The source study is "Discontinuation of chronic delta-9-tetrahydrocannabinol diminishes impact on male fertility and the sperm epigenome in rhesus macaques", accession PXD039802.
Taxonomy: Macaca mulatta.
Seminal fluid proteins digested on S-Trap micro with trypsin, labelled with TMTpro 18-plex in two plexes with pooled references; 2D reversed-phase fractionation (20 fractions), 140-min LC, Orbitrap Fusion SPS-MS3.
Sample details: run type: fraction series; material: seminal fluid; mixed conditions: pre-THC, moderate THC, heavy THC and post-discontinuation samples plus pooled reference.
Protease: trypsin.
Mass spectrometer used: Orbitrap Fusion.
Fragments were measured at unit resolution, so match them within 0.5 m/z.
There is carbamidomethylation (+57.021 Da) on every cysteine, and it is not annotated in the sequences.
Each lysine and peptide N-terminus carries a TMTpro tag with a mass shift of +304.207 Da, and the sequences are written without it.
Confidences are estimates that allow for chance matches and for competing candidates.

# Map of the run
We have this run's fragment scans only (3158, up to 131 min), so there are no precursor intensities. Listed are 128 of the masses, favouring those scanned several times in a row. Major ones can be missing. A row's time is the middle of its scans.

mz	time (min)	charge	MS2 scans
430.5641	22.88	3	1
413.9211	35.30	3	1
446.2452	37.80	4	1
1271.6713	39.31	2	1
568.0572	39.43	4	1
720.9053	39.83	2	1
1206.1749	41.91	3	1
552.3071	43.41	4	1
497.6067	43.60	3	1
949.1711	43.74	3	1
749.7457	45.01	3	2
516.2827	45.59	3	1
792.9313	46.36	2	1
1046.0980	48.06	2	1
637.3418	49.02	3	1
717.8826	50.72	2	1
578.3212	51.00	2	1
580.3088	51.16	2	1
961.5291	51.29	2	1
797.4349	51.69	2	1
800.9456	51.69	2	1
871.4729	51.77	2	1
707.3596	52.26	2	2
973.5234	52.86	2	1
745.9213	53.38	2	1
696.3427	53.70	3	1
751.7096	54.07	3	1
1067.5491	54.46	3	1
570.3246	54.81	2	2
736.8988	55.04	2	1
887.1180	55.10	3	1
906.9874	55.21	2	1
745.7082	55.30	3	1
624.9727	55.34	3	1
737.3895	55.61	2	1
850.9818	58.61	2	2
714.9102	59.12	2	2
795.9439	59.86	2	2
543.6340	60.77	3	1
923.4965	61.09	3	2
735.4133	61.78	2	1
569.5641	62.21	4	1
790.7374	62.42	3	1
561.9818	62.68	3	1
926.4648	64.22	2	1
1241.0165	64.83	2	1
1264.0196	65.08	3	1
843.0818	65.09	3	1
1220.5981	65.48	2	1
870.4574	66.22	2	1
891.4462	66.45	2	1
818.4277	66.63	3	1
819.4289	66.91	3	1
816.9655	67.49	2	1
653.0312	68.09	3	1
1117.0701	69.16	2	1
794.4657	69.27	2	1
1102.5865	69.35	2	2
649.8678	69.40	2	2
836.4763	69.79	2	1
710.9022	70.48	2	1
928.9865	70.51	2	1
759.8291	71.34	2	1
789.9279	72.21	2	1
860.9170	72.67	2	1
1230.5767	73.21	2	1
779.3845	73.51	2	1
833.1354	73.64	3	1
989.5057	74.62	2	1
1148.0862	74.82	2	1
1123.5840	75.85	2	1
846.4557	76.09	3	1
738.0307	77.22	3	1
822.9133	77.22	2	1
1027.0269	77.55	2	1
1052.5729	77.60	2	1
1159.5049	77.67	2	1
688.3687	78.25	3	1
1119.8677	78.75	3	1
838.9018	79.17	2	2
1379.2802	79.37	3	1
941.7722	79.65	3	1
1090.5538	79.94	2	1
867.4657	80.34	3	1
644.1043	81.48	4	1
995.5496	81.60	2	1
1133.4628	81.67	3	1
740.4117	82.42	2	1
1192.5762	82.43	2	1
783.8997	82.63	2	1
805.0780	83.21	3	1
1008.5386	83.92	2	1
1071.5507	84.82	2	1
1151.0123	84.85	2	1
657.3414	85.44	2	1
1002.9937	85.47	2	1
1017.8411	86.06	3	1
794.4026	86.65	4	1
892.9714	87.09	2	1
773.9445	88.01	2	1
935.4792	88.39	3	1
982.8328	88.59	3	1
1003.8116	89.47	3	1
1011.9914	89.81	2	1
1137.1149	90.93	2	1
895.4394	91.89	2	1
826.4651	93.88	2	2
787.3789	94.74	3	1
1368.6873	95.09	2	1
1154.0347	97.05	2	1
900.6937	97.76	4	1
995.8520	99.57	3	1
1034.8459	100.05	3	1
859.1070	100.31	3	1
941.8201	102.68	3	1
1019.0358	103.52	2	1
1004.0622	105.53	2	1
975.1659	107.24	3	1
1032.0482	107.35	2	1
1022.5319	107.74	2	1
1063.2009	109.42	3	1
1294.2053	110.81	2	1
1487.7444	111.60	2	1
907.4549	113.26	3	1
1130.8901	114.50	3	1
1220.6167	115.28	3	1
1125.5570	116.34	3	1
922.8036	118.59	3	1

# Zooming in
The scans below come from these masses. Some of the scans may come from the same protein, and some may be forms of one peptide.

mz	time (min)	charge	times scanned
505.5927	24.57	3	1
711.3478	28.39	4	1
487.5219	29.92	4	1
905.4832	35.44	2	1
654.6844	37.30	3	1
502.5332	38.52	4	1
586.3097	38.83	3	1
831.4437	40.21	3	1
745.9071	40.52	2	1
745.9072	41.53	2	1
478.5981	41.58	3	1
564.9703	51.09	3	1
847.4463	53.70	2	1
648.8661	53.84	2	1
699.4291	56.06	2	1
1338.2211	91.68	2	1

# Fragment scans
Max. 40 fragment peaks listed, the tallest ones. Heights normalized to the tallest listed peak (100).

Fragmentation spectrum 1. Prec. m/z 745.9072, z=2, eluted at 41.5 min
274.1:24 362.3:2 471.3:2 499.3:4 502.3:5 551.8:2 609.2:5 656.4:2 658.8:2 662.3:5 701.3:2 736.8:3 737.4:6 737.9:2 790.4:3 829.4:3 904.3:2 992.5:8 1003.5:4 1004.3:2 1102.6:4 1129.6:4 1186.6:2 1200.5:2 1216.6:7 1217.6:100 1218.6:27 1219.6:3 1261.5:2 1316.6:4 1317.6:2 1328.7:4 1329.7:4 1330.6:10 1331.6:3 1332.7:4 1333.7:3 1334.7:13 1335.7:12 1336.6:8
Proposed sequence: GHYQNVVDVR
Match probability: 99%
Peak assignments: 274.1 [y2 +VR], 829.4 [y7], 992.5 [y8 +Y], 1129.6 [y9 +H], 362.3 [b1 +G], 499.3 [b2 +H], 662.3 [b3 +Y], 790.4 [b4 +Q], 1003.5 [b6 +NV], 502.3 [b6^2], 1102.6 [b7 +V], 551.8 [b7^2], 1217.6 [b8 +D], 1316.6 [b9 +V], 736.8 [parent-H2O^2], 1004.3 [b6 iso1], 1218.6 [b8 iso1], 1317.6 [b9 iso1]

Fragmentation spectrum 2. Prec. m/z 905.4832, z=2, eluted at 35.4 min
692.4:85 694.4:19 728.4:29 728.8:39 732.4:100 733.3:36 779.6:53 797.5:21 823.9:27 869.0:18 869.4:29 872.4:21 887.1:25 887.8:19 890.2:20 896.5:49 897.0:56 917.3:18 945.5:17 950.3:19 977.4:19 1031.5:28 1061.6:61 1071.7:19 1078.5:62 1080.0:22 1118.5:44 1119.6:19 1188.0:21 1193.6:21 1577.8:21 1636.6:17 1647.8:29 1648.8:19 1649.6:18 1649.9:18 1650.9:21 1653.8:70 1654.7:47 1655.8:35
Proposed sequence: PSQDQGNSPSGK
Match probability: 99%
Peak assignments: 692.4 [y4], 779.6 [y5 +S], 1078.5 [y8 +QGN], 1193.6 [y9 +D], 732.4 [b4], 1031.5 [b7 +QGN], 1118.5 [b8 +S], 1061.6 [y8-NH3], 896.5 [parent-H2O^2], 733.3 [b4 iso1], 1119.6 [b8 iso1]

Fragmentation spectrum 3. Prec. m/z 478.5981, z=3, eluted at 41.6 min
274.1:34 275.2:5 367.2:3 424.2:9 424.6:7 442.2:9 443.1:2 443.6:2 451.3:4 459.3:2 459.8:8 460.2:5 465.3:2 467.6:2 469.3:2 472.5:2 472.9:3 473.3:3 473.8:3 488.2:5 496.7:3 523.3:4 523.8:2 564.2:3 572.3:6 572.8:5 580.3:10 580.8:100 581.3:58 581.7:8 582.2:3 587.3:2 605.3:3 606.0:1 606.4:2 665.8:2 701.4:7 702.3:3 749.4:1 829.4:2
Compared with scan 1, the neutral mass is about 57.03 Da lighter. The peaks in common include scan 1's y2. Moved by the same mass, divided by the ion's charge: that scan's b2 to 442.2 (b1 here), b3 to 605.3 (b2 here), b7^2 to 523.3 (b6^2 here).
Proposed sequence: HYQNVVDVR
Match probability: 99%
Peak assignments: 274.1 [y2 +VR], 488.2 [y4 +VD], 701.4 [y6 +NV], 496.7 [y8^2 +YQ], 442.2 [b1 +H], 605.3 [b2 +Y], 367.2 [b3^2 +Q], 424.2 [b4^2 +N], 523.3 [b6^2 +VV], 580.8 [b7^2 +D], 443.1 [b1 iso1], 702.3 [y6 iso1]

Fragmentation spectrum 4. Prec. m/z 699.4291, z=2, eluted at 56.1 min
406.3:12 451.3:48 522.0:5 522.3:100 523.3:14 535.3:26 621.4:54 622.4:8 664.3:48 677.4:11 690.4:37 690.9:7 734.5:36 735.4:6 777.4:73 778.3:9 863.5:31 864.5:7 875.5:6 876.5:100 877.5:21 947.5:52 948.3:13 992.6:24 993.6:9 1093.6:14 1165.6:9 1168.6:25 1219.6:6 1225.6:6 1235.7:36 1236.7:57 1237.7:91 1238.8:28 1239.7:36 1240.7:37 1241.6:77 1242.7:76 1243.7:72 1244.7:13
Proposed sequence: TEELVAK
Match probability: 99%
Peak assignments: 451.3 [y1 +K], 522.3 [y2 +A], 621.4 [y3 +V], 734.5 [y4 +L], 863.5 [y5 +E], 992.6 [y6 +E], 406.3 [b1 +T], 535.3 [b2 +E], 664.3 [b3 +E], 777.4 [b4 +L], 876.5 [b5 +V], 947.5 [b6 +A], 690.4 [parent-H2O^2], 523.3 [y2 iso1], 622.4 [y3 iso1], 735.4 [y4 iso1], 778.3 [b4 iso1], 864.5 [y5 iso1], 877.5 [b5 iso1], 948.3 [b6 iso1], 993.6 [y6 iso1]

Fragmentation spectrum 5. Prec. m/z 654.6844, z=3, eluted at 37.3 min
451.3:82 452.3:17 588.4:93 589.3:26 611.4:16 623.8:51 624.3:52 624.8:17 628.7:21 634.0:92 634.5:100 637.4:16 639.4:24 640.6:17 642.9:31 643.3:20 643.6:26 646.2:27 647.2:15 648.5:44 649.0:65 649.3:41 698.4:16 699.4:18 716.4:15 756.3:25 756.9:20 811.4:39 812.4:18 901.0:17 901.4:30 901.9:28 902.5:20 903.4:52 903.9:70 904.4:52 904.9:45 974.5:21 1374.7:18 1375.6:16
Proposed sequence: SQQYYSNAQHK
Match probability: 99%
Peak assignments: 451.3 [y1 +K], 588.4 [y2 +H], 716.4 [y3 +Q], 901.4 [y5 +NA], 648.5 [b3 +SQQ], 811.4 [b4 +Y], 974.5 [b5 +Y], 624.3 [b8^2 +SNA], 1374.7 [b9 +Q], 756.3 [b10^2 +H], 698.4 [y3-H2O], 699.4 [y3-NH3], 649.0 [parent-H2O^3], 452.3 [y1 iso1], 589.3 [y2 iso1], 812.4 [b4 iso1], 1375.6 [b9 iso1]

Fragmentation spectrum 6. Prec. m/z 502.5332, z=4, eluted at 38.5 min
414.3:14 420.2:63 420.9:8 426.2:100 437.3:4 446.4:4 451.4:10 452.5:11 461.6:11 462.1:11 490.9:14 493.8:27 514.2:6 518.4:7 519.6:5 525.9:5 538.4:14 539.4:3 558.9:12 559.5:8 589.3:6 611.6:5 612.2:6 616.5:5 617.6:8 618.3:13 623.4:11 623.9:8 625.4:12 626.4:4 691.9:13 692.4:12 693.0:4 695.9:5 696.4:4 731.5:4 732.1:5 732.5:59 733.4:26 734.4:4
Proposed sequence: NVVDVREEHSSK
Match probability: 99%
Peak assignments: 451.4 [y1 +K], 538.4 [y2 +S], 625.4 [y3 +S], 426.2 [y8^3], 695.9 [y9^2 +D], 518.4 [b2 +NV], 617.6 [b3 +V], 732.5 [b4 +D], 558.9 [b7^2 +VRE], 623.4 [b8^2 +E], 691.9 [b9^2 +H], 539.4 [y2 iso1], 626.4 [y3 iso1], 733.4 [b4 iso1]

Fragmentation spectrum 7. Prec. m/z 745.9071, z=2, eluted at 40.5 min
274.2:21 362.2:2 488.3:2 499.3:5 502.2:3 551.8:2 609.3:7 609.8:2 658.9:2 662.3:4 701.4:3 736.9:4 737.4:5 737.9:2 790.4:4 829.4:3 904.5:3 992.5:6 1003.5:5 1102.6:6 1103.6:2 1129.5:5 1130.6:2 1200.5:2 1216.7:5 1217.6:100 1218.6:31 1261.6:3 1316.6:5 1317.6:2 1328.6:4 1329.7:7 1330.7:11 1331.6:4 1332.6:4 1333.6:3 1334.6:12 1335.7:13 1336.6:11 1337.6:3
The same precursor as scan 1. Shared peaks include that scan's b7, b7^2, b8, b9, y2, y7, y8 and y9.
Proposed sequence: GHYQNVVDVR
Match probability: 99%
Peak assignments: 274.2 [y2 +VR], 488.3 [y4 +VD], 701.4 [y6 +NV], 829.4 [y7 +Q], 992.5 [y8 +Y], 1129.5 [y9 +H], 362.2 [b1 +G], 499.3 [b2 +H], 662.3 [b3 +Y], 790.4 [b4 +Q], 904.5 [b5 +N], 1003.5 [b6 +V], 502.2 [b6^2], 1102.6 [b7 +V], 551.8 [b7^2], 1217.6 [b8 +D], 609.3 [b8^2], 1316.6 [b9 +V], 1200.5 [b8-NH3], 736.9 [parent-H2O^2], 1103.6 [b7 iso1], 1130.6 [y9 iso1], 1218.6 [b8 iso1], 1317.6 [b9 iso1]

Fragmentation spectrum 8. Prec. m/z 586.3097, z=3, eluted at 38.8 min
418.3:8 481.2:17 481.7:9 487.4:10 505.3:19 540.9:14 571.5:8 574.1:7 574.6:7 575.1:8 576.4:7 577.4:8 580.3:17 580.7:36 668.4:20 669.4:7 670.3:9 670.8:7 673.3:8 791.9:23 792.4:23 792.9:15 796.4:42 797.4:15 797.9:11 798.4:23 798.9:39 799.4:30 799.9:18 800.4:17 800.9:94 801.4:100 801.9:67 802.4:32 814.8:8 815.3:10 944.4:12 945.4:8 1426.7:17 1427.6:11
Proposed sequence: ISYQPSSTEERR
Match probability: 99%
Peak assignments: 481.2 [y8^2], 670.3 [y11^2 +SYQ], 418.3 [b1 +I], 505.3 [b2 +S], 668.4 [b3 +Y], 796.4 [b4 +Q], 1426.7 [b10], 791.9 [b11^2 +R], 571.5 [y4-H2O], 673.3 [y5-NH3], 944.4 [y8-NH3], 487.4 [b2-H2O], 580.7 [parent-H2O^3], 669.4 [b3 iso1], 797.4 [b4 iso1], 945.4 [y8-NH3 iso1], 1427.6 [b10 iso1]

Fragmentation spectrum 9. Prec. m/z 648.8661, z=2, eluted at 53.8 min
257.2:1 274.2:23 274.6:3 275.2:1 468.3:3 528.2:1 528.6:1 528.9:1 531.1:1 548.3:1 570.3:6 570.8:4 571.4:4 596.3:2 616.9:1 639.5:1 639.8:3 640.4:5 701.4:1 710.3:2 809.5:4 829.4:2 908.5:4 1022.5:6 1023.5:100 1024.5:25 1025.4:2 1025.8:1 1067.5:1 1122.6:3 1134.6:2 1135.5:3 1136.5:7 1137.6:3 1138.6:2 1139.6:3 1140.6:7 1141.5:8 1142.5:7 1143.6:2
Against scan 7, the neutral mass is about 194.08 Da lighter. Shared peaks include that scan's y2. Shifted by that mass: that scan's b3 to 468.3 (b1 here), b4 to 596.3 (b2 here), b5 to 710.3 (b3 here), b6 to 809.5 (b4 here), b7 to 908.5 (b5 here).
Proposed sequence: YQNVVDVR
Match probability: 99%
Peak assignments: 274.2 [y2 +VR], 468.3 [b1 +Y], 596.3 [b2 +Q], 710.3 [b3 +N], 809.5 [b4 +V], 908.5 [b5 +V], 1023.5 [b6 +D], 1122.6 [b7 +V], 570.3 [y5-NH3], 639.8 [parent-H2O^2], 1024.5 [b6 iso1]

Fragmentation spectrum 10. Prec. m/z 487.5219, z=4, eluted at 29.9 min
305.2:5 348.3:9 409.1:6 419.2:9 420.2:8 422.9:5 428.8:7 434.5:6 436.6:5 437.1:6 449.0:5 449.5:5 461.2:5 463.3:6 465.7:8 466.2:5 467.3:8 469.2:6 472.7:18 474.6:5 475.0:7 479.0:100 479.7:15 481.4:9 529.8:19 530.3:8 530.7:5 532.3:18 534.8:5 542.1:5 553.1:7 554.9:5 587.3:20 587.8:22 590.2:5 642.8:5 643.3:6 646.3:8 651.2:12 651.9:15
Proposed sequence: NLNQDQEHGRK
Match probability: 99%
Peak assignments: 529.8 [y6^2], 587.8 [y7^2 +D], 651.2 [y8^2 +Q], 472.7 [y9^3 +N], 419.2 [b1 +N], 532.3 [b2 +L], 646.3 [b3 +N]

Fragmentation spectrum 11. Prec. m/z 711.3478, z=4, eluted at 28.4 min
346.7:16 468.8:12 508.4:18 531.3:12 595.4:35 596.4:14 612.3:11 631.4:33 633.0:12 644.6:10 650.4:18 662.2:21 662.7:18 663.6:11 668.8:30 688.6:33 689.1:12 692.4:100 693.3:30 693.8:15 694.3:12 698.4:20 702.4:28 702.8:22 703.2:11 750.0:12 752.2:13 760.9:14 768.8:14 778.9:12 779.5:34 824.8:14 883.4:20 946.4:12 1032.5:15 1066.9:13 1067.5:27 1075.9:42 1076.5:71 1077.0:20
Proposed sequence: GGQDHHGTQNPSQDQGNSPSGK isolated at M+1
Match probability: 40%
Other contenders: GGQDHHGTQNPSQDQGN[+0.9840]SPSGK (prob. 40%); GGQDHHGTQNPSQDQ[+0.9840]GNSPSGK (prob. 5%)
Peak assignments under the best match: 508.4 [y2 +GK], 595.4 [y3 +S], 692.4 [y4 +P], 779.5 [y5 +S], 662.2 [b4], 468.8 [b6^2 +HH], 668.8 [b10^2], 760.9 [b12^2 +PS], 824.8 [b13^2 +Q], 946.4 [b15^2 +DQ], 631.4 [b15^3], 688.6 [b17^3 +GN], 1075.9 [b18^2 +S], 750.0 [b19^3 +P], 1076.5 [b8-H2O], 596.4 [y3 iso1], 693.3 [y4 iso1]

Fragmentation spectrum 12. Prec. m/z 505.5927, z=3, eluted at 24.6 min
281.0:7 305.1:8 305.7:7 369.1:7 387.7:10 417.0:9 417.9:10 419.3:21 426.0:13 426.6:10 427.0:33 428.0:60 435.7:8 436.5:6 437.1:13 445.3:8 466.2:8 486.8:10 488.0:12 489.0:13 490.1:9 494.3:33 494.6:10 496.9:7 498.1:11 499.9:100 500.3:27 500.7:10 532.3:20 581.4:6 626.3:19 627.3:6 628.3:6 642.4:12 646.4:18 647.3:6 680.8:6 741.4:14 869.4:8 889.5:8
Relative to scan 10, this peptide measures about 432.30 Da lighter. Recurring here: scan 10's b1, b2 and b3.
Proposed sequence: NLNQDQEHGR
Match probability: 99%
Peak assignments: 369.1 [y3 +HGR], 498.1 [y4 +E], 626.3 [y5 +Q], 741.4 [y6 +D], 869.4 [y7 +Q], 435.7 [y7^2], 419.3 [b1 +N], 532.3 [b2 +L], 646.4 [b3 +N], 889.5 [b5 +QD], 445.3 [b5^2], 642.4 [b8^2 +QEH], 499.9 [parent-H2O^3], 627.3 [y5 iso1], 647.3 [b3 iso1]

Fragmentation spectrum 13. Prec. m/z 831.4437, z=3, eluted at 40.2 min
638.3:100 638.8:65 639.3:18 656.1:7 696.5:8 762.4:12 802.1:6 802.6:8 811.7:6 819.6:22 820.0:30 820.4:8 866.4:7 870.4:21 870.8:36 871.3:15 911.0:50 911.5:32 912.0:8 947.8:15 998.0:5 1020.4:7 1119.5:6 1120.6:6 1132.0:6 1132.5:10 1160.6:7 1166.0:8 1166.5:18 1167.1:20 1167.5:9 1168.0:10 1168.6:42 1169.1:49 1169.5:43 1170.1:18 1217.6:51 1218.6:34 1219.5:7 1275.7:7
Proposed sequence: GHYQNVVDVREEHSSK
Match probability: 90%
Peak assignments: 762.4 [y4], 1020.4 [y6 +EE], 1275.7 [y8 +VR], 638.3 [y8^2], 1217.6 [b8], 1218.6 [b8 iso1]

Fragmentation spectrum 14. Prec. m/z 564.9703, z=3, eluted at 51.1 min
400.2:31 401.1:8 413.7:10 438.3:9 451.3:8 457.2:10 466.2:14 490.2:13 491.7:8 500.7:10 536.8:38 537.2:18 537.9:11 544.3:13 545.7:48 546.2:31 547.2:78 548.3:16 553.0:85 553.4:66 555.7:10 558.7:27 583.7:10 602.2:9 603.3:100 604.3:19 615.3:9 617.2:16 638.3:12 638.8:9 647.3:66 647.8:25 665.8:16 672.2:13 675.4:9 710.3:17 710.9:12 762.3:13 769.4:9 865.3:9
Proposed sequence: GQLPSGSSQFPQR
Match probability: 99%
Peak assignments: 400.2 [y3 +PQR], 547.2 [y4 +F], 675.4 [y5 +Q], 762.3 [y6 +S], 545.7 [y10^2], 602.2 [y11^2 +L], 490.2 [b2 +GQ], 603.3 [b3 +L], 466.2 [b7^2], 647.3 [b10^2 +SQF], 769.4 [b5-H2O], 413.7 [b6-H2O^2], 457.2 [b7-H2O^2], 500.7 [b8-H2O^2], 401.1 [y3 iso1], 548.3 [y4 iso1], 604.3 [b3 iso1]

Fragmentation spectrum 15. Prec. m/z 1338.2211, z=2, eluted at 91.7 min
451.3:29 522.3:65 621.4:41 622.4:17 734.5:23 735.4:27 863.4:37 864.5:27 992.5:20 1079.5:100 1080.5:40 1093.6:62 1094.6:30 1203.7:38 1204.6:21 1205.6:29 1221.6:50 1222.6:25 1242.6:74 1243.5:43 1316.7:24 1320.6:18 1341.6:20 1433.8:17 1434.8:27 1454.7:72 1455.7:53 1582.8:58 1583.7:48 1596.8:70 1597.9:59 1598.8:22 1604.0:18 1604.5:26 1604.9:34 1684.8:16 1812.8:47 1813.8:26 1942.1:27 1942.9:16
Compared with scan 4, this peptide measures about 1277.58 Da heavier. The peaks in common include that scan's y1, y2, y3, y4, y5 and y6. Moved by the same mass: scan 4's b2 to 1812.8 (b14 here), b3 to 1942.1 (b15 here).
Proposed sequence: TQGGSQ[+0.9840]TNYVLQTEELVAK
Match probability: 60%
Other contenders: TQGGSQTN[+0.9840]YVLQTEELVAK (prob. 30%); TQ[+0.9840]GGSQTNYVLQTEELVAK (prob. 10%)
The fragments leave the site open.
Peak assignments under the best match: 451.3 [y1 +K], 522.3 [y2 +A], 621.4 [y3 +V], 734.5 [y4 +L], 863.4 [y5 +E], 992.5 [y6 +E], 1093.6 [y7 +T], 1221.6 [y8 +Q], 1433.8 [y10 +VL], 1596.8 [y11 +Y], 735.4 [b5], 1079.5 [b8 +Q[+0.9840]TN], 1242.6 [b9 +Y], 1341.6 [b10 +V], 1454.7 [b11 +L], 1582.8 [b12 +Q], 1812.8 [b14 +TE], 1942.1 [b15 +E], 1316.7 [y9-H2O], 622.4 [y3 iso1], 1080.5 [b8 iso1], 1094.6 [y7 iso1], 1222.6 [y8 iso1], 1243.5 [b9 iso1], 1455.7 [b11 iso1], 1583.7 [b12 iso1], 1597.9 [y11 iso1], 1813.8 [b14 iso1], 1942.9 [b15 iso1]

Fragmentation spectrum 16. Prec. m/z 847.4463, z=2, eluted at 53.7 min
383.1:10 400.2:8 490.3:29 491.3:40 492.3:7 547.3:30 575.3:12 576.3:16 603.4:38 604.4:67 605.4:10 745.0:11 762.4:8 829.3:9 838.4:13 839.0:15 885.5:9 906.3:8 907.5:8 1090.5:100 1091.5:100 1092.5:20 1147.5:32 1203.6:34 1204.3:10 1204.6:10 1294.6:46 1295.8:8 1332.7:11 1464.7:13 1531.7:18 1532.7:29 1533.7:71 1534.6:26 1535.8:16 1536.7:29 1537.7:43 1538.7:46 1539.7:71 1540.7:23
Compared with scan 14, the neutral mass is about 0.99 Da heavier. The peaks in common include scan 14's y3, y4 and y6.
Proposed sequence: GQ[+0.9840]LPSGSSQFPQR
Match probability: 85%
Other contenders: GQLPSGSSQ[+0.9840]FPQR (prob. 10%)
The fragments leave the site open.
Peak assignments under the best match: 400.2 [y3 +PQR], 547.3 [y4 +F], 762.4 [y6 +SQ], 906.3 [y8 +GS], 1090.5 [y10 +PS], 1203.6 [y11 +L], 1332.7 [y12 +Q[+0.9840]], 491.3 [b2 +GQ[+0.9840]], 604.4 [b3 +L], 1147.5 [b9], 1294.6 [b10 +F], 383.1 [y3-NH3], 576.3 [a3], 838.4 [parent-H2O^2], 492.3 [b2 iso1], 605.4 [b3 iso1], 1295.8 [b10 iso1]

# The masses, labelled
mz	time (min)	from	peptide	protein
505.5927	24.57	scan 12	NLNQDQEHGR	Semenogelin II (A0A5F8AN13)
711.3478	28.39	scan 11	GGQDHHGTQNPSQDQGNSPSGK isolated at M+1 (modification uncertain)	Semenogelin II (A0A5F8AN13)
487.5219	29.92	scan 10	NLNQDQEHGRK	Semenogelin II (A0A5F8AN13)
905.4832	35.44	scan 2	PSQDQGNSPSGK	Semenogelin II (A0A5F8AN13)
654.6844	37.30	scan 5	SQQYYSNAQHK	Semenogelin II (A0A5F8AN13)
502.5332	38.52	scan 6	NVVDVREEHSSK	Semenogelin II (A0A5F8AN13)
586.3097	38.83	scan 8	ISYQPSSTEERR	Semenogelin II (A0A5F8AN13)
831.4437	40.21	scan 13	GHYQNVVDVREEHSSK	Semenogelin II (A0A5F8AN13)
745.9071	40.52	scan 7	GHYQNVVDVR	Semenogelin II (A0A5F8AN13)
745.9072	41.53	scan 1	GHYQNVVDVR	Semenogelin II (A0A5F8AN13)
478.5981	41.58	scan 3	HYQNVVDVR	Semenogelin II (A0A5F8AN13)
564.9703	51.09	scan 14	GQLPSGSSQFPQR	Semenogelin II (A0A5F8AN13)
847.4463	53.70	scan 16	GQ[+0.9840]LPSGSSQFPQR (site uncertain)	Semenogelin II (A0A5F8AN13)
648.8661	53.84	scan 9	YQNVVDVR	Semenogelin II (A0A5F8AN13)
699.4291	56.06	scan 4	TEELVAK	Semenogelin II (A0A5F8AN13)
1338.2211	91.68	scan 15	TQGGSQ[+0.9840]TNYVLQTEELVAK (site uncertain)	Semenogelin II (A0A5F8AN13)

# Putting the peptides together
- Scans 1, 2, 3, 4, 5, 6, 7, 8, 9, 10, 11, 12, 13, 14, 15 and 16: 14 peptides of Semenogelin II (A0A5F8AN13). These scans cover residues 24-36, 76-86, 126-147, 180-198, 212-227, 266-276 and 280-291 of its 756 residues.